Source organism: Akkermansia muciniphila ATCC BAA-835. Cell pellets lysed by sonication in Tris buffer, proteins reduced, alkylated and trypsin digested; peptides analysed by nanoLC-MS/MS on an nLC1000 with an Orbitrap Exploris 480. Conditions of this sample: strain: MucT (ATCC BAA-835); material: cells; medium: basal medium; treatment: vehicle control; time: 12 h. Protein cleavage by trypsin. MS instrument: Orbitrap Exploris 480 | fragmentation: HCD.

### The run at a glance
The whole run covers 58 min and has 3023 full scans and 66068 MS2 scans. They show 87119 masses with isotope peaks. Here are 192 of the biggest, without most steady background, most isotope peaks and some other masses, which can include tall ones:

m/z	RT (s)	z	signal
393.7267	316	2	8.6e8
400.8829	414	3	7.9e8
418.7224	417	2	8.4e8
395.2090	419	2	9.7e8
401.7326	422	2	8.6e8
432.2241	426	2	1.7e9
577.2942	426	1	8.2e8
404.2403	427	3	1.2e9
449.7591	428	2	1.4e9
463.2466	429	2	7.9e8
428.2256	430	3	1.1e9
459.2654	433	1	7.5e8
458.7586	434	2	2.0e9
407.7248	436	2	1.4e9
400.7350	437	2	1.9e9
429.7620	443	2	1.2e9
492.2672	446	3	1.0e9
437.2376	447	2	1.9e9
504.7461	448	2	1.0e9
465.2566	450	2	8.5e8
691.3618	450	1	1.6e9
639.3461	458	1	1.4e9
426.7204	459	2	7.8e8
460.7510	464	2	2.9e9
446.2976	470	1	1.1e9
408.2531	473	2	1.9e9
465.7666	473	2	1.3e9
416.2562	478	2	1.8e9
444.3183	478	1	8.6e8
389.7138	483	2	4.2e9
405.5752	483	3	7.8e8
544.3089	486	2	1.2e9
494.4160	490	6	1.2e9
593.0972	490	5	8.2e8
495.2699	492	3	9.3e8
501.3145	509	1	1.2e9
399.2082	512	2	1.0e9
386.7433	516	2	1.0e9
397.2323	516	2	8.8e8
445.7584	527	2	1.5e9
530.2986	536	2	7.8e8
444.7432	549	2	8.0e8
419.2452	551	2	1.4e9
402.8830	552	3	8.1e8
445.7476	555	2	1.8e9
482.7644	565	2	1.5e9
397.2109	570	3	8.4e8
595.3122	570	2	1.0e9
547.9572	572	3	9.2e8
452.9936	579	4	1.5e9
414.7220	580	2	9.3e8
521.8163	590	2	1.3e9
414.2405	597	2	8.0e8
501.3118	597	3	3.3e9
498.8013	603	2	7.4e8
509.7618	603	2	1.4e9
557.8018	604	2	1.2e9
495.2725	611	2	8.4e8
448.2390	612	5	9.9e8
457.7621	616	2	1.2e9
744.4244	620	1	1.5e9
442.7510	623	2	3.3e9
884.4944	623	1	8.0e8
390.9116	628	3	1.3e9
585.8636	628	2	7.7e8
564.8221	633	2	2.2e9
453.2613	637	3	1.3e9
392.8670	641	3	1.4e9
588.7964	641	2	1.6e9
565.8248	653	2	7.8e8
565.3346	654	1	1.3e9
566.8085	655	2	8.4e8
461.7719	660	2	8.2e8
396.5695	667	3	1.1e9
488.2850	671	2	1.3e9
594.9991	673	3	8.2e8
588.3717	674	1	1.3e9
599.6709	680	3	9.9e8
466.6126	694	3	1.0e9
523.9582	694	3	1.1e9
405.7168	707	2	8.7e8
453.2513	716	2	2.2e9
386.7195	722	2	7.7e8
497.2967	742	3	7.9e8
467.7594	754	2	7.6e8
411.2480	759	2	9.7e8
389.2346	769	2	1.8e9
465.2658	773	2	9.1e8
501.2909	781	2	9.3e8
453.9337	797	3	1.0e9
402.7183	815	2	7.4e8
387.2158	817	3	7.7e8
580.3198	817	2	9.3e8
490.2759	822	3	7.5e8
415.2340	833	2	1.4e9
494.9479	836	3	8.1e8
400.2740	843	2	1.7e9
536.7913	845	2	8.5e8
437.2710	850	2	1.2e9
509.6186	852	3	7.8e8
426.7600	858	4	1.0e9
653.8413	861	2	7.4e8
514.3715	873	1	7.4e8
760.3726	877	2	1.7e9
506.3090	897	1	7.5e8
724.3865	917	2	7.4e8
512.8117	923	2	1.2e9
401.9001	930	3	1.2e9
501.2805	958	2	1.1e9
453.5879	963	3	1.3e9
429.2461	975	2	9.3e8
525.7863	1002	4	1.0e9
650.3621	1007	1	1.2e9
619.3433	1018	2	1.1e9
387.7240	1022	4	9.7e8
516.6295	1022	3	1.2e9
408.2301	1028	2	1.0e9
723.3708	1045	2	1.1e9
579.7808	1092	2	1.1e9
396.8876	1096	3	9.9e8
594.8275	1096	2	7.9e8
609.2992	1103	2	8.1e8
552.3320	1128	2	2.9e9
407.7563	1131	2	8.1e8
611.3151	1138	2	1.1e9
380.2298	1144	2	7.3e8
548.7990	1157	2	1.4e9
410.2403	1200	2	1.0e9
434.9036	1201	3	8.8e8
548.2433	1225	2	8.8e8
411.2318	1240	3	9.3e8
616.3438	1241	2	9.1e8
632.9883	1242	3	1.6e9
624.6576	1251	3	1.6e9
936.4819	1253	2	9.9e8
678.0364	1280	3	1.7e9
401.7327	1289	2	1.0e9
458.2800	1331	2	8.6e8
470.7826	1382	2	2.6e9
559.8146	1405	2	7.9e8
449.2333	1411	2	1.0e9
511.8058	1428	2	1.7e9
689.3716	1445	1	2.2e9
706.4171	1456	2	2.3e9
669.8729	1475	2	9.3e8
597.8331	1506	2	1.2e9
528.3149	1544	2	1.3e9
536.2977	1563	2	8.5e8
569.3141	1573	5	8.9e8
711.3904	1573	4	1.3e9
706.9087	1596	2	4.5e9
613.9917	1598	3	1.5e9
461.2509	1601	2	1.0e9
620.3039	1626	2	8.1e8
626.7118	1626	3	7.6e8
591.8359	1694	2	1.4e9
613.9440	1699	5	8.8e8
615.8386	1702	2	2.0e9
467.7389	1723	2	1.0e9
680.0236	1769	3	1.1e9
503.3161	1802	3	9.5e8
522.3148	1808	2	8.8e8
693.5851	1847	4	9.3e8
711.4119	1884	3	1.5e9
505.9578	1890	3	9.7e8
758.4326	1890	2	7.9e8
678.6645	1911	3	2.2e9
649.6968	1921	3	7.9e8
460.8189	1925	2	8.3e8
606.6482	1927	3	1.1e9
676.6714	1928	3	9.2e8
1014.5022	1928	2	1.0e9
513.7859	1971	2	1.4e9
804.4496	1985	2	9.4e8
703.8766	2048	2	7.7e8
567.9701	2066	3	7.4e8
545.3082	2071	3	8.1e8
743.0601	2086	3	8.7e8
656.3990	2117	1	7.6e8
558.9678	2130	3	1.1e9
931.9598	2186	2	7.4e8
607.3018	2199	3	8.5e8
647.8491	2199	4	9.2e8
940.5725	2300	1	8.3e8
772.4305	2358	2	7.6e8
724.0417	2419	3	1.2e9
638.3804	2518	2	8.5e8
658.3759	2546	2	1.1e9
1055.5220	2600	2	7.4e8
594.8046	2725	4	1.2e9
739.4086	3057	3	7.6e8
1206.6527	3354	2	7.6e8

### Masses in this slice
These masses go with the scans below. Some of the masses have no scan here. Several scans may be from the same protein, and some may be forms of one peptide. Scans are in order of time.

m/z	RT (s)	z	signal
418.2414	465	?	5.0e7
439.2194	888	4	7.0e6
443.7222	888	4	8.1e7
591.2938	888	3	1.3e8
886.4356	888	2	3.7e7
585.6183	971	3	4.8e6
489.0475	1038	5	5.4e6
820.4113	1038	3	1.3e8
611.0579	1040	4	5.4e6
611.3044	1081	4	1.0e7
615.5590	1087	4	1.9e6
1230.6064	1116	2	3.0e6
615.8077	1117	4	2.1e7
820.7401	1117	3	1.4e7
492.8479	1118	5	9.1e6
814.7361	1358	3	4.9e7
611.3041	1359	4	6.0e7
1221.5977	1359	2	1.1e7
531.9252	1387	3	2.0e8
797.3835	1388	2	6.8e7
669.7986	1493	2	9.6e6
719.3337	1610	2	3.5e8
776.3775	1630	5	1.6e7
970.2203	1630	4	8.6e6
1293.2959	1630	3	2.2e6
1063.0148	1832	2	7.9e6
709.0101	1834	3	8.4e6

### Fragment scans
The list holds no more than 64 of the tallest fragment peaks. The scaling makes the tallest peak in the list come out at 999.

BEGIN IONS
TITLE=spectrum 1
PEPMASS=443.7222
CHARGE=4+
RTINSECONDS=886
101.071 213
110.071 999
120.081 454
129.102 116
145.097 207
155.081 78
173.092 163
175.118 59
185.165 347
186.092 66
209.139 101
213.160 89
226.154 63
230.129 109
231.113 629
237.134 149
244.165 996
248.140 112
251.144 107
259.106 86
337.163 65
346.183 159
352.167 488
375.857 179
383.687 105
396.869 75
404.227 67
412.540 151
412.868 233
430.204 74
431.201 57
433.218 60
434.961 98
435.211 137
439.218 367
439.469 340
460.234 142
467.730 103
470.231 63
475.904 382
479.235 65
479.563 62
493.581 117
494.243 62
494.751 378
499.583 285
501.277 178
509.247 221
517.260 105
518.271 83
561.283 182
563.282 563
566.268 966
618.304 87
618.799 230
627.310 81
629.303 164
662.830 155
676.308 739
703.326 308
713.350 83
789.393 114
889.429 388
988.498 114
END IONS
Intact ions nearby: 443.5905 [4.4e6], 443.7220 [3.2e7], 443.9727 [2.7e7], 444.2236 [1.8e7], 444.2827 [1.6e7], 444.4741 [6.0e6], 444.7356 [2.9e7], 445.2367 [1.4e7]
Top candidate: QFATAQHVSVHGYNGR (prob. 0.99)
Source protein: Uncharacterized protein (Amuc_1656, B2UM31)
Fragment annotation:
| m/z | ion |
|---|---|
| 101.07 | a1 |
| 110.07 | Imm-H |
| 120.08 | Imm-F |
| 145.10 | internal AT-CO |
| 155.08 | internal AT-H2O |
| 173.09 | internal AT |
| 175.12 | y1 |
| 209.14 | internal HV-CO |
| 237.13 | internal HV |
| 248.14 | a2 |
| 259.11 | b2-NH3 |
| 337.16 | internal AQH |
| 346.18 | y3 |
| 352.17 | y6²⁺ |
| 375.86 | y10³⁺ |
| 383.69 | b7-H2O²⁺ |
| 430.20 | b4-H2O |
| 433.22 | b8-H2O²⁺ |
| 439.22 | precursor-H2O⁴⁺ |
| 439.47 | precursor-NH3⁴⁺ |
| 475.90 | y13³⁺ |
| 494.75 | y9²⁺ |
| 499.58 | y14³⁺ |
| 509.25 | y4 |
| 563.28 | y10²⁺ |
| 566.27 | y5 |
| 618.30 | y11-H2O²⁺ |
| 618.80 | y11-NH3²⁺ |
| 627.31 | y11²⁺ |
| 629.30 | b6-H2O |
| 662.83 | y12²⁺ |
| 703.33 | y6 |
| 713.35 | y13²⁺ |
| 889.43 | y8 |
| 988.50 | y9 |

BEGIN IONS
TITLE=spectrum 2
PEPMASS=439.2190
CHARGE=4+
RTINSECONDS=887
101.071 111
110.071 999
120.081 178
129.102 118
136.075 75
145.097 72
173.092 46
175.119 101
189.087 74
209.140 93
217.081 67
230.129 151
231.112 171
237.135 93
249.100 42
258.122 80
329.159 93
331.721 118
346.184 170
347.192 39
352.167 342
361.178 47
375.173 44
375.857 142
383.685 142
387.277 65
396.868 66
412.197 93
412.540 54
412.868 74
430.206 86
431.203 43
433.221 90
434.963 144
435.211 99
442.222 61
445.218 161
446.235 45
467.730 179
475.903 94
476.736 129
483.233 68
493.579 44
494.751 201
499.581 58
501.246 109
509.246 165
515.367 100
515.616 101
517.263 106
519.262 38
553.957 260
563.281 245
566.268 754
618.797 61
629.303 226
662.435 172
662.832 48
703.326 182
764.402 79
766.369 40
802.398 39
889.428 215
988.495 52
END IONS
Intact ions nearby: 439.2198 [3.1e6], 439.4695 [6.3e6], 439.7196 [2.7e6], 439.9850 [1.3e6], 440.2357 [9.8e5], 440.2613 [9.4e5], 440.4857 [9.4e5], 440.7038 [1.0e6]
Relative to scan 1, this peptide measures about 18.01 Da lighter. Shared peaks include that scan's y6, y6²⁺, y8, y9, y9²⁺, y10²⁺, y10³⁺ and y12²⁺. Shifted by that mass, divided by the ion's charge: scan 1's y14³⁺ to 493.58.
Top candidate: QFAT(-18.01)AQHVSVHGYNGR (prob. 0.85)
Source protein: Uncharacterized protein (Amuc_1656, B2UM31)
Fragment annotation:
| m/z | ion |
|---|---|
| 101.07 | a1 |
| 110.07 | Imm-H |
| 120.08 | Imm-F |
| 136.08 | Imm-Y |
| 175.12 | y1 |
| 209.14 | internal HV-CO |
| 237.14 | internal HV |
| 258.12 | b2-H2O |
| 329.16 | b3-H2O |
| 346.18 | y3 |
| 352.17 | y6²⁺ |
| 375.17 | b7-NH3²⁺ |
| 375.86 | y10³⁺ |
| 383.69 | b7²⁺ |
| 396.87 | b11³⁺ |
| 412.20 | b4-H2O |
| 430.21 | b4 |
| 433.22 | b8²⁺ |
| 434.96 | precursor-NH3⁴⁺ |
| 435.21 | precursor-NH3⁴⁺ 13C |
| 442.22 | y12³⁺ |
| 445.22 | y8²⁺ |
| 467.73 | b9-H2O²⁺ |
| 476.74 | b9²⁺ |
| 483.23 | b5-H2O |
| 493.58 | y14³⁺ |
| 494.75 | y9²⁺ |
| 501.25 | b5 |
| 509.25 | y4 |
| 517.26 | b10-H2O²⁺ |
| 563.28 | y10²⁺ |
| 566.27 | y5 |
| 618.80 | y11-NH3²⁺ |
| 629.30 | b6 |
| 662.83 | y12²⁺ |
| 703.33 | y6 |
| 766.37 | b7 |
| 802.40 | y7 |
| 889.43 | y8 |
| 988.50 | y9 |

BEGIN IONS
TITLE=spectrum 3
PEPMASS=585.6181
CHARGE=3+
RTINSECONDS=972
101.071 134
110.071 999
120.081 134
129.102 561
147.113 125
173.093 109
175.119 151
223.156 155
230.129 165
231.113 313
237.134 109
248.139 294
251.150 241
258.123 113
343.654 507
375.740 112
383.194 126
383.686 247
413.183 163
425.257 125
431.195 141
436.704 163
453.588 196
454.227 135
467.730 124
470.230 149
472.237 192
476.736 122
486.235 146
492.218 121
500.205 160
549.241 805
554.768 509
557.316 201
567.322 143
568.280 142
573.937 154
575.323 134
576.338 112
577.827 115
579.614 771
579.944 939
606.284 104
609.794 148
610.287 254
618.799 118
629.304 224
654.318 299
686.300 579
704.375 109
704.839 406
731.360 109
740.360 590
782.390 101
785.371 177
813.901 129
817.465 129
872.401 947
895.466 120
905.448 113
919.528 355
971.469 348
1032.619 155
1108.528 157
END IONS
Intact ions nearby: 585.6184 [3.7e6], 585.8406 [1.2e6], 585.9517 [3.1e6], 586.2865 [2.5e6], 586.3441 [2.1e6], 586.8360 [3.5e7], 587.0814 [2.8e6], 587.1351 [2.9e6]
Against scan 1, the neutral mass is about 17.03 Da lighter. Shared peaks include that scan's y1. Moved by the same mass, divided by the ion's charge: that scan's y4 to 492.22, y5 to 549.24, y6 to 686.30, y6²⁺ to 343.65, y8 to 872.40.
Top candidate: QFATAQHVSVHGYN(-17.03)GR (prob. 0.70)
Source protein: Uncharacterized protein (Amuc_1656, B2UM31), if the peptide is right
Fragment annotation:
| m/z | ion |
|---|---|
| 101.07 | a1 |
| 110.07 | Imm-H |
| 120.08 | Imm-F |
| 173.09 | internal AT |
| 175.12 | y1 |
| 237.13 | internal HV |
| 248.14 | a2 |
| 258.12 | b2-H2O |
| 343.65 | y6²⁺ |
| 383.69 | b7-H2O²⁺ |
| 431.20 | b4-NH3 |
| 436.70 | y8²⁺ |
| 470.23 | y13³⁺ |
| 476.74 | b9-H2O²⁺ |
| 486.24 | y9²⁺ |
| 492.22 | y4 |
| 549.24 | y5 |
| 554.77 | y10²⁺ |
| 579.61 | precursor-H2O³⁺ |
| 579.94 | precursor-NH3³⁺ |
| 609.79 | y11-H2O²⁺ |
| 610.29 | y11-NH3²⁺ |
| 618.80 | y11²⁺ |
| 629.30 | b6-H2O |
| 654.32 | y12²⁺ |
| 686.30 | y6 |
| 704.84 | y13²⁺ |
| 740.36 | y14²⁺ |
| 785.37 | y7 |
| 872.40 | y8 |
| 971.47 | y9 |
| 1108.53 | y10 |

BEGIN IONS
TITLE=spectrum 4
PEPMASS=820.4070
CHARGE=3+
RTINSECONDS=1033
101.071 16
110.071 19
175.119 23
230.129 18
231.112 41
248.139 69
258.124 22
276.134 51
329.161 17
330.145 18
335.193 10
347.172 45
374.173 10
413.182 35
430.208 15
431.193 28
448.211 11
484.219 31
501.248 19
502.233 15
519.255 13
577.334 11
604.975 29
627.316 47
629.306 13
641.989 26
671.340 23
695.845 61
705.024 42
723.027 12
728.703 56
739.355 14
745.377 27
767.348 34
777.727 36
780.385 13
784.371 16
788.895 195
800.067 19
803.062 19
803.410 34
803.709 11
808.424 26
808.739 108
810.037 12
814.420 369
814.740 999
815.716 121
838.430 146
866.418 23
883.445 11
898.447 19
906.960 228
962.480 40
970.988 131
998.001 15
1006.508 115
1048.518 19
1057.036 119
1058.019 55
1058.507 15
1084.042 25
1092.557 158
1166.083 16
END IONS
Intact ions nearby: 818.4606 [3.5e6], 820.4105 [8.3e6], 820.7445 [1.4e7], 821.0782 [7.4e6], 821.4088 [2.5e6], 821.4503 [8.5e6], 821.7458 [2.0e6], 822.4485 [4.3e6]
Compared with scan 1, the neutral mass is about 687.34 Da heavier. Shared peaks include scan 1's y1. Moved by the same mass, divided by the ion's charge: that scan's y6²⁺ to 695.85 (y12²⁺ here), y9²⁺ to 838.43 (y15²⁺ here), y10²⁺ to 906.96 (y16²⁺ here), y11²⁺ to 970.99 (y17²⁺ here), y12²⁺ to 1006.51 (y18²⁺ here).
Top candidate: QFATAQHVSVHGYNGRETLTSR (prob. 0.90)
Source protein: Uncharacterized protein (Amuc_1656, B2UM31)
Fragment annotation:
| m/z | ion |
|---|---|
| 101.07 | a1 |
| 110.07 | Imm-H |
| 175.12 | y1 |
| 230.13 | y4-NH3²⁺ |
| 248.14 | a2 |
| 258.12 | b2-H2O |
| 276.13 | b2 |
| 329.16 | b3-H2O |
| 330.15 | b3-NH3 |
| 347.17 | b3 |
| 430.21 | b4-H2O |
| 431.19 | b4-NH3 |
| 501.25 | b5-H2O |
| 502.23 | b5-NH3 |
| 519.26 | b5 |
| 577.33 | y5 |
| 627.32 | y11²⁺ |
| 629.31 | b6-H2O |
| 695.85 | y12²⁺ |
| 705.02 | y19³⁺ |
| 728.70 | y20³⁺ |
| 745.38 | y13²⁺ |
| 767.35 | b7-NH3 |
| 777.73 | y21³⁺ |
| 780.39 | y14-NH3²⁺ |
| 784.37 | b7 |
| 788.90 | y14²⁺ |
| 814.74 | precursor-NH3³⁺ |
| 838.43 | y15²⁺ |
| 866.42 | b8-NH3 |
| 883.45 | b8 |
| 898.45 | y16-NH3²⁺ |
| 906.96 | y16²⁺ |
| 962.48 | y17-NH3²⁺ |
| 970.99 | y17²⁺ |
| 998.00 | y18-NH3²⁺ |
| 1006.51 | y18²⁺ |
| 1048.52 | y19-NH3²⁺ |
| 1057.04 | y19²⁺ |
| 1084.04 | y20-NH3²⁺ |
| 1092.56 | y20²⁺ |
| 1166.08 | y21²⁺ |

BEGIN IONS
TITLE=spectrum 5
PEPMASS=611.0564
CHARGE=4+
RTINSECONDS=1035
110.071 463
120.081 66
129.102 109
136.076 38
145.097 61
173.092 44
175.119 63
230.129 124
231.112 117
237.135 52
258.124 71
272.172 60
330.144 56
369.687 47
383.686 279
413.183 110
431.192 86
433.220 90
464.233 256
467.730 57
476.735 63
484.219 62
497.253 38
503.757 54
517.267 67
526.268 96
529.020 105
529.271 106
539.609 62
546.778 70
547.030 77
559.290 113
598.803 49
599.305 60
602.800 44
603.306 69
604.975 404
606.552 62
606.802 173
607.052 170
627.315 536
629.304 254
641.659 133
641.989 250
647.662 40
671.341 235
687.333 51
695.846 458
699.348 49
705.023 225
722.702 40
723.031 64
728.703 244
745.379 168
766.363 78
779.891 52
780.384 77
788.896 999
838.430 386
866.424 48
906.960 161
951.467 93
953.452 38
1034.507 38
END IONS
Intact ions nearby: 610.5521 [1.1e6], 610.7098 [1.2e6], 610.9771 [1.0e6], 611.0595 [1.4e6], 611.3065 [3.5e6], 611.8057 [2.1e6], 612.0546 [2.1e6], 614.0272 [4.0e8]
Relative to scan 4, this peptide measures about 18.00 Da lighter. The peaks in common include that scan's y1, y11²⁺, y12²⁺, y13²⁺, y14²⁺, y15²⁺ and y16²⁺. Shifted by that mass, divided by the ion's charge: scan 4's b7 to 766.36, y20³⁺ to 722.70.
Top candidate: QFAT(-18.01)AQHVSVHGYNGRETLTSR (prob. 0.85)
Source protein: Uncharacterized protein (Amuc_1656, B2UM31)
Fragment annotation:
| m/z | ion |
|---|---|
| 110.07 | Imm-H |
| 120.08 | Imm-F |
| 136.08 | Imm-Y |
| 175.12 | y1 |
| 230.13 | y4-NH3²⁺ |
| 237.14 | internal HV |
| 258.12 | b2-H2O |
| 330.14 | b3-NH3 |
| 383.69 | b7²⁺ |
| 413.18 | b4-NH3 |
| 433.22 | b8²⁺ |
| 464.23 | y12³⁺ |
| 467.73 | b9-H2O²⁺ |
| 476.74 | b9²⁺ |
| 484.22 | b5-NH3 |
| 497.25 | y13³⁺ |
| 526.27 | b10²⁺ |
| 559.29 | y15³⁺ |
| 598.80 | y10²⁺ |
| 599.31 | y10²⁺ 13C |
| 604.98 | y16³⁺ |
| 606.55 | precursor-H2O⁴⁺ |
| 606.80 | precursor-NH3⁴⁺ |
| 607.05 | precursor-NH3⁴⁺ 13C |
| 627.32 | y11²⁺ |
| 629.30 | b6 |
| 647.66 | y17³⁺ |
| 671.34 | y18³⁺ |
| 687.33 | y12-NH3²⁺ |
| 695.85 | y12²⁺ |
| 722.70 | y20³⁺ |
| 723.03 | y20³⁺ 13C |
| 745.38 | y13²⁺ |
| 766.36 | b7 |
| 779.89 | y14-H2O²⁺ |
| 780.38 | y14-NH3²⁺ |
| 788.90 | y14²⁺ |
| 838.43 | y15²⁺ |
| 906.96 | y16²⁺ |
| 1034.51 | b10-NH3 |

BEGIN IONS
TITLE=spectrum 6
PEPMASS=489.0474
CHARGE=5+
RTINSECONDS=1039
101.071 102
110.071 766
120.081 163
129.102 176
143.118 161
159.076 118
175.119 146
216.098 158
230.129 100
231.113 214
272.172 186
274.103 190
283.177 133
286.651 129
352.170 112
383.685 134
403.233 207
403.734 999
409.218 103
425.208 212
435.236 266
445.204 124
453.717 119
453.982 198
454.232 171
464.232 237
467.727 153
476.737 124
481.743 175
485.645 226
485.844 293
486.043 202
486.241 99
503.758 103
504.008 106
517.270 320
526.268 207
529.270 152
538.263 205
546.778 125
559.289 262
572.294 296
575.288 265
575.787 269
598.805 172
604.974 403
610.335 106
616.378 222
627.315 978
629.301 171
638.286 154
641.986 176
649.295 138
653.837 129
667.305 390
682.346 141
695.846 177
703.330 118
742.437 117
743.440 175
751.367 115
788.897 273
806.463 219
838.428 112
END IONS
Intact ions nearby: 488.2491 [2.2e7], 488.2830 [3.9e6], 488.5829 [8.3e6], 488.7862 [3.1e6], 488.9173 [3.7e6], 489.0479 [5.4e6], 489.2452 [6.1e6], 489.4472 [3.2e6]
Top candidate: QFAT(-18.01)AQHVSVHGYNGRETLTSR (prob. 0.35)
Source protein: Uncharacterized protein (Amuc_1656, B2UM31), if the peptide is right
Fragment annotation:
| m/z | ion |
|---|---|
| 101.07 | a1 |
| 110.07 | Imm-H |
| 120.08 | Imm-F |
| 175.12 | y1 |
| 230.13 | y4-NH3²⁺ |
| 383.69 | b7²⁺ |
| 464.23 | y12³⁺ |
| 467.73 | b9-H2O²⁺ |
| 476.74 | b9²⁺ |
| 485.65 | precursor-NH3⁵⁺ |
| 485.84 | precursor-NH3⁵⁺ 13C |
| 486.04 | precursor-NH3⁵⁺ 13C2 |
| 486.24 | precursor-NH3⁵⁺ 13C3 |
| 517.27 | y9²⁺ |
| 526.27 | b10²⁺ |
| 559.29 | y15³⁺ |
| 598.81 | y10²⁺ |
| 604.97 | y16³⁺ |
| 627.32 | y11²⁺ |
| 629.30 | b6 |
| 695.85 | y12²⁺ |
| 788.90 | y14²⁺ |
| 838.43 | y15²⁺ |

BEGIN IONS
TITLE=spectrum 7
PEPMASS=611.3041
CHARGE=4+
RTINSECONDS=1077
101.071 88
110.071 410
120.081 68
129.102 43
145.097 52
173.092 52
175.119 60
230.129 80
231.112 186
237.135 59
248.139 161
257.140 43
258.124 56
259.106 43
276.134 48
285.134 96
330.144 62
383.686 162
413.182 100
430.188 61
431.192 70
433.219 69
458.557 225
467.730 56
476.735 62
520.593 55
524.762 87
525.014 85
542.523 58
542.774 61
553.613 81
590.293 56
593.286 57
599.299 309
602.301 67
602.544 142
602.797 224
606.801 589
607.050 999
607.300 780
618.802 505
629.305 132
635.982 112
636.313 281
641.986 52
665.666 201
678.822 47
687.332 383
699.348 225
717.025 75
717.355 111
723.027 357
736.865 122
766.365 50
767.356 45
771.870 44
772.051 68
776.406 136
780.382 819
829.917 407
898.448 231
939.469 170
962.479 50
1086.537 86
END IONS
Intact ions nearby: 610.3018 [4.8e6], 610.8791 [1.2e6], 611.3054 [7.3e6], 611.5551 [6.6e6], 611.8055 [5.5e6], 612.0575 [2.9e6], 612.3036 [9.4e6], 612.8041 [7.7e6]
Top candidate: (-17.03)-QFATAQHVSVHGYNGRETLTSR (prob. 0.60)
Source protein: Uncharacterized protein (Amuc_1656, B2UM31), if the peptide is right
Fragment annotation:
| m/z | ion |
|---|---|
| 101.07 | Imm-Q |
| 110.07 | Imm-H |
| 120.08 | Imm-F |
| 145.10 | internal AT-CO |
| 173.09 | internal AT |
| 175.12 | y1 |
| 230.13 | y4-NH3²⁺ |
| 231.11 | a2 |
| 237.14 | internal HV |
| 259.11 | b2 |
| 330.14 | b3 |
| 413.18 | b4-H2O |
| 431.19 | b4 |
| 590.29 | y10-NH3²⁺ |
| 606.80 | precursor-H2O⁴⁺ |
| 607.05 | precursor-NH3⁴⁺ |
| 607.30 | precursor-NH3⁴⁺ 13C |
| 618.80 | y11-NH3²⁺ |
| 687.33 | y12-NH3²⁺ |
| 736.87 | y13-NH3²⁺ |
| 780.38 | y14-NH3²⁺ |
| 829.92 | y15-NH3²⁺ |
| 898.45 | y16-NH3²⁺ |
| 962.48 | y17-NH3²⁺ |

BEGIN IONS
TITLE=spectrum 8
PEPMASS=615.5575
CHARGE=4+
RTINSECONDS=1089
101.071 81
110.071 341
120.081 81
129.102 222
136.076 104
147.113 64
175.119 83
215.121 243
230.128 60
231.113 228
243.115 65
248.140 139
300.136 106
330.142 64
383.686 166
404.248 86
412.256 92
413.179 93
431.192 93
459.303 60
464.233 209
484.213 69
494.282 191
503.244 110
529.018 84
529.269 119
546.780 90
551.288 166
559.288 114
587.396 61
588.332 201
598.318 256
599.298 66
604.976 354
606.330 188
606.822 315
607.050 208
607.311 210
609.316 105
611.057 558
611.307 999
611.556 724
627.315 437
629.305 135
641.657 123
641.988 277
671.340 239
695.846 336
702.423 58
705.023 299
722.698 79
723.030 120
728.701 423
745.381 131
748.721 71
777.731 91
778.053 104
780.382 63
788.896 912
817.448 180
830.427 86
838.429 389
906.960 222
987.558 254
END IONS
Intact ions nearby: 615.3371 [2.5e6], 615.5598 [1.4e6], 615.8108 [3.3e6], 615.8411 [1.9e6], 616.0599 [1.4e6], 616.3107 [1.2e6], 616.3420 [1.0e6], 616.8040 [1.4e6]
The same neutral mass as scan 4, at another charge. Shared peaks include scan 4's y12²⁺, y13²⁺, y14²⁺, y15²⁺, y16²⁺, y19³⁺, y20³⁺ and y21³⁺.
Top candidate: QFATAQHVSVHGYNGRETLTSR (prob. 0.90)
Source protein: Uncharacterized protein (Amuc_1656, B2UM31)
Fragment annotation:
| m/z | ion |
|---|---|
| 101.07 | a1 |
| 110.07 | Imm-H |
| 120.08 | Imm-F |
| 136.08 | Imm-Y |
| 175.12 | y1 |
| 248.14 | a2 |
| 330.14 | b3-NH3 |
| 383.69 | b7-H2O²⁺ |
| 431.19 | b4-NH3 |
| 464.23 | y12³⁺ |
| 529.02 | y19⁴⁺ |
| 529.27 | y19⁴⁺ 13C |
| 546.78 | y20⁴⁺ |
| 559.29 | y15³⁺ |
| 604.98 | y16³⁺ |
| 611.06 | precursor-H2O⁴⁺ |
| 611.31 | precursor-NH3⁴⁺ |
| 611.56 | precursor-NH3⁴⁺ 13C |
| 627.32 | y11²⁺ |
| 629.31 | b6-H2O |
| 671.34 | y18³⁺ |
| 695.85 | y12²⁺ |
| 705.02 | y19³⁺ |
| 728.70 | y20³⁺ |
| 745.38 | y13²⁺ |
| 777.73 | y21³⁺ |
| 780.38 | y14-NH3²⁺ |
| 788.90 | y14²⁺ |
| 838.43 | y15²⁺ |
| 906.96 | y16²⁺ |

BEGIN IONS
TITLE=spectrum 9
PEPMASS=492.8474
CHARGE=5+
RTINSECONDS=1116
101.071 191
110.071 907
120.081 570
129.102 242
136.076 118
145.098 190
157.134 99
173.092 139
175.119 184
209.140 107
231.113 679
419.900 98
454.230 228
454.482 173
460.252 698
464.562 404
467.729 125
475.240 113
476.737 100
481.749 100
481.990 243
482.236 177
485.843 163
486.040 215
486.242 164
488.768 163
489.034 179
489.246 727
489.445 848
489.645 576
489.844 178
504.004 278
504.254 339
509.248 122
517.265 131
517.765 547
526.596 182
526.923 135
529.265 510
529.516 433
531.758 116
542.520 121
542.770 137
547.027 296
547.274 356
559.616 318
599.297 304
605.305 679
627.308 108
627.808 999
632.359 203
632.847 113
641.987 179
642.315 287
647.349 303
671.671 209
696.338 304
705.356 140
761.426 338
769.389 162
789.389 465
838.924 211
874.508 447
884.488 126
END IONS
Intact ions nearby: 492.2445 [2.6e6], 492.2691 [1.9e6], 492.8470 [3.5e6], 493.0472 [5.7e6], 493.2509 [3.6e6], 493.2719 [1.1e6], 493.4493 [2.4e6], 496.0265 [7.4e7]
Relative to scan 8, the neutral mass is about 1.00 Da heavier. Recurring here: that scan's y1. Moved by the same mass, divided by the ion's charge: that scan's y11²⁺ to 627.81, y12²⁺ to 696.34, y12³⁺ to 464.56, y14²⁺ to 789.39, y15²⁺ to 838.92.
Top candidate: QFATAQHVSVHGYN(+0.98)GRETLTSR (prob. 0.98)
Source protein: Uncharacterized protein (Amuc_1656, B2UM31)
Fragment annotation:
| m/z | ion |
|---|---|
| 101.07 | a1 |
| 110.07 | Imm-H |
| 120.08 | Imm-F |
| 136.08 | Imm-Y |
| 145.10 | internal AT-CO |
| 173.09 | internal AT |
| 175.12 | y1 |
| 460.25 | y8²⁺ |
| 464.56 | y12³⁺ |
| 476.74 | b9-H2O²⁺ |
| 489.25 | precursor-H2O⁵⁺ |
| 489.45 | precursor-NH3⁵⁺ |
| 489.65 | precursor-NH3⁵⁺ 13C |
| 489.84 | precursor-NH3⁵⁺ 13C2 |
| 509.25 | y9-NH3²⁺ |
| 517.77 | y9²⁺ |
| 526.60 | y14³⁺ |
| 559.62 | y15³⁺ |
| 599.30 | y10²⁺ |
| 605.31 | y16³⁺ |
| 627.81 | y11²⁺ |
| 671.67 | y18³⁺ |
| 696.34 | y12²⁺ |
| 705.36 | y19³⁺ |
| 789.39 | y14²⁺ |
| 838.92 | y15²⁺ |

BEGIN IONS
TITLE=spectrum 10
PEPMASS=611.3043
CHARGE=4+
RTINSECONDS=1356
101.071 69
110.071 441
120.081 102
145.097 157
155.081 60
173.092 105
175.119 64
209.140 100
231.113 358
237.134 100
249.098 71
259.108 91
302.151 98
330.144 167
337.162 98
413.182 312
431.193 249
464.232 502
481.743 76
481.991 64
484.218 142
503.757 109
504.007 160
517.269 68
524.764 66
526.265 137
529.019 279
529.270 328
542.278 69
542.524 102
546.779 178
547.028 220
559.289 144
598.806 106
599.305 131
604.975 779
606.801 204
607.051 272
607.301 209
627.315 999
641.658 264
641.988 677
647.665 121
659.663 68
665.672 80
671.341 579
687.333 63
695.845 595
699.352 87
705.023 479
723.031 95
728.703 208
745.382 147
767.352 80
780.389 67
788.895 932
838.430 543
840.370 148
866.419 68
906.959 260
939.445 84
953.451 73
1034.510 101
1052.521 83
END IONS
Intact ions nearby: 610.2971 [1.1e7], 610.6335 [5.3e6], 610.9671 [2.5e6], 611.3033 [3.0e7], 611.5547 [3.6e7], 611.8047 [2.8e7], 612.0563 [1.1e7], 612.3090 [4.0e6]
Compared with scan 4, this peptide measures about 17.01 Da lighter. Recurring here: scan 4's y11²⁺, y12²⁺, y13²⁺, y14²⁺, y15²⁺, y16²⁺, y19³⁺ and y20³⁺. Shifted by that mass: that scan's b7 to 767.35, b8 to 866.42.
Top candidate: (-17.03)-QFATAQHVSVHGYNGRETLTSR (prob. 0.99)
Source protein: Uncharacterized protein (Amuc_1656, B2UM31)
Fragment annotation:
| m/z | ion |
|---|---|
| 101.07 | Imm-Q |
| 110.07 | Imm-H |
| 120.08 | Imm-F |
| 145.10 | internal AT-CO |
| 155.08 | internal AT-H2O |
| 173.09 | internal AT |
| 175.12 | y1 |
| 209.14 | internal HV-CO |
| 231.11 | a2 |
| 237.13 | internal HV |
| 259.11 | b2 |
| 302.15 | a3 |
| 330.14 | b3 |
| 337.16 | internal AQH |
| 413.18 | b4-H2O |
| 431.19 | b4 |
| 464.23 | y12³⁺ |
| 484.22 | b5-H2O |
| 517.27 | y9²⁺ |
| 526.27 | y14³⁺ |
| 529.02 | y19⁴⁺ |
| 529.27 | y19⁴⁺ 13C |
| 546.78 | y20⁴⁺ |
| 547.03 | y20⁴⁺ 13C |
| 559.29 | y15³⁺ |
| 598.81 | y10²⁺ |
| 599.31 | y10²⁺ 13C |
| 604.98 | y16³⁺ |
| 606.80 | precursor-H2O⁴⁺ |
| 607.05 | precursor-NH3⁴⁺ |
| 607.30 | precursor-NH3⁴⁺ 13C |
| 627.32 | y11²⁺ |
| 647.67 | y17³⁺ |
| 671.34 | y18³⁺ |
| 687.33 | y12-NH3²⁺ |
| 695.85 | y12²⁺ |
| 705.02 | y19³⁺ |
| 728.70 | y20³⁺ |
| 745.38 | y13²⁺ |
| 767.35 | b7 |
| 780.39 | y14-NH3²⁺ |
| 788.90 | y14²⁺ |
| 838.43 | y15²⁺ |
| 866.42 | b8 |
| 906.96 | y16²⁺ |
| 953.45 | b9 |
| 1034.51 | b10-H2O |
| 1052.52 | b10 |

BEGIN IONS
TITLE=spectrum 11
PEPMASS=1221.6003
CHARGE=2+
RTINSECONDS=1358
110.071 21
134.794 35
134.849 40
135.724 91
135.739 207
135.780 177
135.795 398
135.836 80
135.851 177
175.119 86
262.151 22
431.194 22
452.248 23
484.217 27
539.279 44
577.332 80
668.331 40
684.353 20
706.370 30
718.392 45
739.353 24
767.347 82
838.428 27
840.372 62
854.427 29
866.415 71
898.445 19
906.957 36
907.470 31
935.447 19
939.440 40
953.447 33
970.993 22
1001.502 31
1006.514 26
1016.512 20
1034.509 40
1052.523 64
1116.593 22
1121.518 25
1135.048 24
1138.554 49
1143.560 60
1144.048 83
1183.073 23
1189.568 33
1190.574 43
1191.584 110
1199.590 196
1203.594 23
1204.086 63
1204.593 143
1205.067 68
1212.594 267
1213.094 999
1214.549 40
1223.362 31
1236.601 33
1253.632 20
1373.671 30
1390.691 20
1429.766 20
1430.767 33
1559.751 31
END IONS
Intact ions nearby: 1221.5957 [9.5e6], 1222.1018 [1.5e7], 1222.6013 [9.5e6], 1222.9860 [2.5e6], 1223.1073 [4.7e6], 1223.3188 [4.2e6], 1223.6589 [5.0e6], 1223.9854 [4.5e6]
Same neutral mass as scan 10, in a different charge state and at about the same time. The peaks in common include scan 10's b4, b7, b8, b9, b10, y1, y15²⁺ and y16²⁺.
Top candidate: (-17.03)-QFATAQHVSVHGYNGRETLTSR (prob. 0.99)
Source protein: Uncharacterized protein (Amuc_1656, B2UM31)
Fragment annotation:
| m/z | ion |
|---|---|
| 110.07 | Imm-H |
| 175.12 | y1 |
| 262.15 | y2 |
| 431.19 | b4 |
| 484.22 | b5-H2O |
| 577.33 | y5 |
| 706.37 | y6 |
| 739.35 | a7 |
| 767.35 | b7 |
| 838.43 | y15²⁺ |
| 866.42 | b8 |
| 898.45 | y16-NH3²⁺ |
| 906.96 | y16²⁺ |
| 935.45 | b9-H2O |
| 953.45 | b9 |
| 970.99 | y17²⁺ |
| 1006.51 | y18²⁺ |
| 1016.51 | y9-NH3 |
| 1034.51 | b10-H2O |
| 1052.52 | b10 |
| 1189.57 | b11 |
| 1190.57 | b11 13C |
| 1212.59 | precursor-H2O²⁺ |
| 1213.09 | precursor-NH3²⁺ |
| 1236.60 | y11-NH3 |
| 1253.63 | y11 |
| 1373.67 | y12-NH3 |
| 1390.69 | y12 |
| 1559.75 | y14-NH3 |

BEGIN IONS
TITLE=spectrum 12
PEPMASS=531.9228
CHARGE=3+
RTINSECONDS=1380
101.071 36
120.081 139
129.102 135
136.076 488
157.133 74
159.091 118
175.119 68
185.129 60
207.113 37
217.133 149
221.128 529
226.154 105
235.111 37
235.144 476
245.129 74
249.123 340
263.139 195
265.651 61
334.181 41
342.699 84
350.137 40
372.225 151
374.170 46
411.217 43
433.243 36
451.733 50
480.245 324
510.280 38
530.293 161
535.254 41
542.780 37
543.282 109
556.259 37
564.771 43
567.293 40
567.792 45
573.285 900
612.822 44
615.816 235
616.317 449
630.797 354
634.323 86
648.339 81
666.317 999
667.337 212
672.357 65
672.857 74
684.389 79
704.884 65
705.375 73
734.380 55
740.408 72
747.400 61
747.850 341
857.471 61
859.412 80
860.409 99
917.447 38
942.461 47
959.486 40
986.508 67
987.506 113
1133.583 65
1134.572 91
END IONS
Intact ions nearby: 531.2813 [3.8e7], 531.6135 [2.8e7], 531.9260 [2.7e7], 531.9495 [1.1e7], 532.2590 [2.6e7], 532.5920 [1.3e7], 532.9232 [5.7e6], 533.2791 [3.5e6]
Top candidate: VYADWGSMPANARR (prob. 0.90)
Source protein: Uncharacterized protein (Amuc_1656, B2UM31)
Fragment annotation:
| m/z | ion |
|---|---|
| 136.08 | Imm-Y |
| 159.09 | Imm-W |
| 175.12 | y1 |
| 235.14 | a2 |
| 245.13 | b2-H2O |
| 263.14 | b2 |
| 334.18 | b3 |
| 342.70 | y6²⁺ |
| 350.14 | internal YAD |
| 451.73 | y8²⁺ |
| 480.25 | y9²⁺ |
| 510.28 | internal PANAR |
| 564.77 | y10-NH3²⁺ |
| 573.29 | y10²⁺ |
| 630.80 | y11²⁺ |
| 666.32 | y12²⁺ |
| 684.39 | y6 |
| 747.85 | y13²⁺ |
| 942.46 | y9-NH3 |
| 959.49 | y9 |

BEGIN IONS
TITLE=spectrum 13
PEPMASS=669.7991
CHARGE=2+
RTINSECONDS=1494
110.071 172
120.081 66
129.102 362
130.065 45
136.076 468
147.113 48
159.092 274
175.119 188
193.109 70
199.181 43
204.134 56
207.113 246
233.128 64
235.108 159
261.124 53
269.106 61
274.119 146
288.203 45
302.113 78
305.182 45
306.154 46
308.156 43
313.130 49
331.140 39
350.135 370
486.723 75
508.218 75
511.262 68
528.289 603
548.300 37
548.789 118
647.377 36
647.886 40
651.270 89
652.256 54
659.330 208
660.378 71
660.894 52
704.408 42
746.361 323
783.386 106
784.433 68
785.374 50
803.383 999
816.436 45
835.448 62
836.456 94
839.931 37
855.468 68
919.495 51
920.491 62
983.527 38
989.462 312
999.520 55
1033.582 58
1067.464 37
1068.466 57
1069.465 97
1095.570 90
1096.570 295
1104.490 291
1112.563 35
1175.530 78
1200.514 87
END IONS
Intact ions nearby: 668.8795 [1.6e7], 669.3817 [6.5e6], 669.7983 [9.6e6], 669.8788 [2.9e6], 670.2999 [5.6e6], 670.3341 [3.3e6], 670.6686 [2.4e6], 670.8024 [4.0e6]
Top candidate: YADWGSMPANAR (prob. 0.99)
Source protein: Uncharacterized protein (Amuc_1656, B2UM31)
Fragment annotation:
| m/z | ion |
|---|---|
| 136.08 | Imm-Y |
| 159.09 | Imm-W |
| 175.12 | y1 |
| 207.11 | a2 |
| 235.11 | b2 |
| 274.12 | internal DW-CO |
| 302.11 | internal DW |
| 313.13 | internal WGS-H2O |
| 331.14 | internal WGS |
| 350.14 | b3 |
| 486.72 | y9-NH3²⁺ |
| 511.26 | y5-NH3 |
| 528.29 | y5 |
| 659.33 | y6 |
| 746.36 | y7 |
| 785.37 | y8-H2O |
| 803.38 | y8 |
| 989.46 | y9 |
| 1104.49 | y10 |
| 1175.53 | y11 |

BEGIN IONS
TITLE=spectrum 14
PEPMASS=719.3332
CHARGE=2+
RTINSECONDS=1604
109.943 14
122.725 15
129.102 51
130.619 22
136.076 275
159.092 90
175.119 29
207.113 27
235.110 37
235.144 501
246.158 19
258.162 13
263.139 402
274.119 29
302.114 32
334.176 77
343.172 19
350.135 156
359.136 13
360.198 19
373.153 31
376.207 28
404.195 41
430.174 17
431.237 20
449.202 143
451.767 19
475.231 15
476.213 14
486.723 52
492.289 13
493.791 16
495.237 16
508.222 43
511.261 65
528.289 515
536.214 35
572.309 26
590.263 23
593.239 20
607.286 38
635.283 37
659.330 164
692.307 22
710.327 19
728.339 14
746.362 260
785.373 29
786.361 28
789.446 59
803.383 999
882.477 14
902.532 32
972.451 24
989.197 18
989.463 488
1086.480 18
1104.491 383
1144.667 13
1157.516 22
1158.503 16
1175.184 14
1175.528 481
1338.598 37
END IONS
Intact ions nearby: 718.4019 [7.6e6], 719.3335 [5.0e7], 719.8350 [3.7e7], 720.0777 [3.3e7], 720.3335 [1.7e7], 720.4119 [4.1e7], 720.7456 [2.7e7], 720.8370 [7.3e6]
Compared with scan 13, the neutral mass is about 99.07 Da heavier. The peaks in common include that scan's y1, y5, y6, y7, y8, y9, y10 and y11. Shifted by that mass: scan 13's b2 to 334.18 (b3 here), b3 to 449.20 (b4 here).
Top candidate: VYADWGSMPANAR (prob. 0.99)
Source protein: Uncharacterized protein (Amuc_1656, B2UM31)
Fragment annotation:
| m/z | ion |
|---|---|
| 136.08 | Imm-Y |
| 159.09 | Imm-W |
| 175.12 | y1 |
| 207.11 | internal YA-CO |
| 235.11 | internal YA |
| 235.14 | a2 |
| 246.16 | y2 |
| 263.14 | b2 |
| 274.12 | internal DW-CO |
| 302.11 | internal DW |
| 334.18 | b3 |
| 343.17 | y3-NH3 |
| 350.14 | internal YAD |
| 359.14 | internal DWG |
| 360.20 | y3 |
| 373.15 | internal ADW |
| 430.17 | internal ADWG |
| 431.24 | y4 |
| 449.20 | b4 |
| 486.72 | y9-NH3²⁺ |
| 495.24 | y9²⁺ |
| 511.26 | y5-NH3 |
| 528.29 | y5 |
| 536.21 | internal YADW |
| 607.29 | a5 |
| 635.28 | b5 |
| 659.33 | y6 |
| 692.31 | b6 |
| 710.33 | precursor-H2O²⁺ |
| 746.36 | y7 |
| 785.37 | y8-H2O |
| 786.36 | y8-NH3 |
| 803.38 | y8 |
| 989.46 | y9 |
| 1086.48 | y10-H2O |
| 1104.49 | y10 |
| 1157.52 | y11-H2O |
| 1158.50 | y11-NH3 |
| 1175.53 | y11 |
| 1338.60 | y12 |

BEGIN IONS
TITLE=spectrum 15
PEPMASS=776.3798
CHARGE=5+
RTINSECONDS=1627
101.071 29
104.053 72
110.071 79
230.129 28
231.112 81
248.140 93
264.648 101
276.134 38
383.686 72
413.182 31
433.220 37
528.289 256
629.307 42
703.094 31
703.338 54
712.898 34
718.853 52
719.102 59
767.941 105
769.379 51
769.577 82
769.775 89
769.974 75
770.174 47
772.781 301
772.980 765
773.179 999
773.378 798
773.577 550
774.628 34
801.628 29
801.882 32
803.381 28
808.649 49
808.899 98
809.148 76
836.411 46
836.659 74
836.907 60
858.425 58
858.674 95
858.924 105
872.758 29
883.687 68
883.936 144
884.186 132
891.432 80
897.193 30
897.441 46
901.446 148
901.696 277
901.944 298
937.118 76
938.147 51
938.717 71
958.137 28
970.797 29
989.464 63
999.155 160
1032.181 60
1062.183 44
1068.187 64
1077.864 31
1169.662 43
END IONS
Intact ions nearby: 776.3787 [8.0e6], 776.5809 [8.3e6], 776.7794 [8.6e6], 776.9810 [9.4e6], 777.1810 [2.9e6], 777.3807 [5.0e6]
Compared with scan 8, this peptide measures about 1418.66 Da heavier. Moved by the same mass, divided by the ion's charge: that scan's y12³⁺ to 937.12 (y25³⁺ here), y15³⁺ to 1032.18 (y28³⁺ here), y16³⁺ to 1077.86 (y29³⁺ here).
Top candidate: QFATAQHVSVHGYNGRETLTSRVYADWGSMPANAR (prob. 0.90)
Source protein: Uncharacterized protein (Amuc_1656, B2UM31)
Fragment annotation:
| m/z | ion |
|---|---|
| 101.07 | a1 |
| 104.05 | Imm-M |
| 110.07 | Imm-H |
| 248.14 | a2 |
| 264.65 | y5²⁺ |
| 276.13 | b2 |
| 383.69 | b7-H2O²⁺ |
| 433.22 | b8-H2O²⁺ |
| 528.29 | y5 |
| 629.31 | b6-H2O |
| 772.78 | precursor-H2O⁵⁺ |
| 772.98 | precursor-NH3⁵⁺ |
| 773.18 | precursor-NH3⁵⁺ 13C |
| 773.38 | precursor-NH3⁵⁺ 13C2 |
| 773.58 | precursor-NH3⁵⁺ 13C3 |
| 803.38 | y8 |
| 891.43 | y16²⁺ |
| 937.12 | y25³⁺ |
| 989.46 | y9 |
| 999.16 | y27³⁺ |
| 1032.18 | y28³⁺ |
| 1077.86 | y29³⁺ |

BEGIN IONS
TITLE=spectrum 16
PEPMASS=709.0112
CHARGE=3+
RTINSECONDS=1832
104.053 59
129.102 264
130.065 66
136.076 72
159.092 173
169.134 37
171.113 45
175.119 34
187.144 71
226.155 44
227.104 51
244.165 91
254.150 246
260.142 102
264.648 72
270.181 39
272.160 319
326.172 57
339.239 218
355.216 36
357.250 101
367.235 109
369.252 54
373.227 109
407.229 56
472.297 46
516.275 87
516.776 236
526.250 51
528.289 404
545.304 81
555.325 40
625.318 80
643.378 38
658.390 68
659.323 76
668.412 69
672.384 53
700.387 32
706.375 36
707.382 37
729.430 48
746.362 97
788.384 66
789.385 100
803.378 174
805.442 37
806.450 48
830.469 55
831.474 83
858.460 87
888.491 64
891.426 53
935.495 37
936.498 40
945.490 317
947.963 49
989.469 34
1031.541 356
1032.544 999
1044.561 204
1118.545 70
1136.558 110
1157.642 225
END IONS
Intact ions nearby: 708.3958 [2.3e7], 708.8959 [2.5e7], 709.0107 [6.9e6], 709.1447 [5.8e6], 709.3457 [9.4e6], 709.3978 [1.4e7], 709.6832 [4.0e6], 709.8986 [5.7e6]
Compared with scan 14, the neutral mass is about 687.36 Da heavier. Shared peaks include scan 14's y1, y5, y6, y7, y8 and y9. Shifted by that mass: that scan's b4 to 1136.56 (b10 here).
Top candidate: ETLTSRVYADWGSMPANAR (prob. 0.90)
Source protein: Uncharacterized protein (Amuc_1656, B2UM31)
Fragment annotation:
| m/z | ion |
|---|---|
| 104.05 | Imm-M |
| 136.08 | Imm-Y |
| 159.09 | Imm-W |
| 175.12 | y1 |
| 264.65 | y5²⁺ |
| 326.17 | b3-H2O |
| 528.29 | y5 |
| 659.32 | y6 |
| 746.36 | y7 |
| 788.38 | y14-H2O²⁺ |
| 803.38 | y8 |
| 891.43 | y16²⁺ |
| 947.96 | y17²⁺ |
| 989.47 | y9 |
| 1118.55 | b10-H2O |
| 1136.56 | b10 |
Likely interfering peptide: LGTIPEVAEVYPK, charge 2, m/z 708.39; its peaks: b2 171.11, y2 244.17, b3 272.16, y3 407.23, y6 706.38, y7 805.44, y9 1031.54

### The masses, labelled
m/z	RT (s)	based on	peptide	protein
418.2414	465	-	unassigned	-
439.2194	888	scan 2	QFAT(-18.01)AQHVSVHGYNGR	Uncharacterized protein (B2UM31)
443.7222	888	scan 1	QFATAQHVSVHGYNGR	Uncharacterized protein (B2UM31)
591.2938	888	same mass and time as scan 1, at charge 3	QFATAQHVSVHGYNGR	Uncharacterized protein (B2UM31)
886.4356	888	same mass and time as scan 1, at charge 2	QFATAQHVSVHGYNGR	Uncharacterized protein (B2UM31)
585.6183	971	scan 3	QFATAQHVSVHGYN(-17.03)GR (uncertain)	Uncharacterized protein (B2UM31), if the peptide is right
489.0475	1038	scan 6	QFAT(-18.01)AQHVSVHGYNGRETLTSR (only a guess)	Uncharacterized protein (B2UM31), if the peptide is right
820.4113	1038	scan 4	QFATAQHVSVHGYNGRETLTSR	Uncharacterized protein (B2UM31)
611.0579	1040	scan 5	QFAT(-18.01)AQHVSVHGYNGRETLTSR	Uncharacterized protein (B2UM31)
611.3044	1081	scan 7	(-17.03)-QFATAQHVSVHGYNGRETLTSR (uncertain)	Uncharacterized protein (B2UM31), if the peptide is right
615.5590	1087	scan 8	QFATAQHVSVHGYNGRETLTSR	Uncharacterized protein (B2UM31)
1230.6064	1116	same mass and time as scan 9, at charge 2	QFATAQHVSVHGYN(+0.98)GRETLTSR	Uncharacterized protein (B2UM31)
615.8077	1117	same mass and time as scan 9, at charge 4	QFATAQHVSVHGYN(+0.98)GRETLTSR	Uncharacterized protein (B2UM31)
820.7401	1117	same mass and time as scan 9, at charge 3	QFATAQHVSVHGYN(+0.98)GRETLTSR	Uncharacterized protein (B2UM31)
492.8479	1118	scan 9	QFATAQHVSVHGYN(+0.98)GRETLTSR	Uncharacterized protein (B2UM31)
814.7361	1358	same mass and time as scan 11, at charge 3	(-17.03)-QFATAQHVSVHGYNGRETLTSR	Uncharacterized protein (B2UM31)
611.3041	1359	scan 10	(-17.03)-QFATAQHVSVHGYNGRETLTSR	Uncharacterized protein (B2UM31)
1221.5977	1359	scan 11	(-17.03)-QFATAQHVSVHGYNGRETLTSR	Uncharacterized protein (B2UM31)
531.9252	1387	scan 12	VYADWGSMPANARR	Uncharacterized protein (B2UM31)
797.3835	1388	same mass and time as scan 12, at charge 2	VYADWGSMPANARR	Uncharacterized protein (B2UM31)
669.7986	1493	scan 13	YADWGSMPANAR	Uncharacterized protein (B2UM31)
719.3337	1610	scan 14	VYADWGSMPANAR	Uncharacterized protein (B2UM31)
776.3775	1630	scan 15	QFATAQHVSVHGYNGRETLTSRVYADWGSMPANAR	Uncharacterized protein (B2UM31)
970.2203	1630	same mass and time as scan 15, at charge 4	QFATAQHVSVHGYNGRETLTSRVYADWGSMPANAR	Uncharacterized protein (B2UM31)
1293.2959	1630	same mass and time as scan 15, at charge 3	QFATAQHVSVHGYNGRETLTSRVYADWGSMPANAR	Uncharacterized protein (B2UM31)
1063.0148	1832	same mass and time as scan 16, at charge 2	ETLTSRVYADWGSMPANAR	Uncharacterized protein (B2UM31)
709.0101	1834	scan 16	ETLTSRVYADWGSMPANAR	Uncharacterized protein (B2UM31)

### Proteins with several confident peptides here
- Scans 1, 2, 4, 5, 8, 9, 10, 11, 12, 13, 14, 15 and 16: 7 peptides of Uncharacterized protein (Amuc_1656, B2UM31). These scans cover residues 52-87 of its 263 residues. Scans 3, 6 and 7 may belong here too.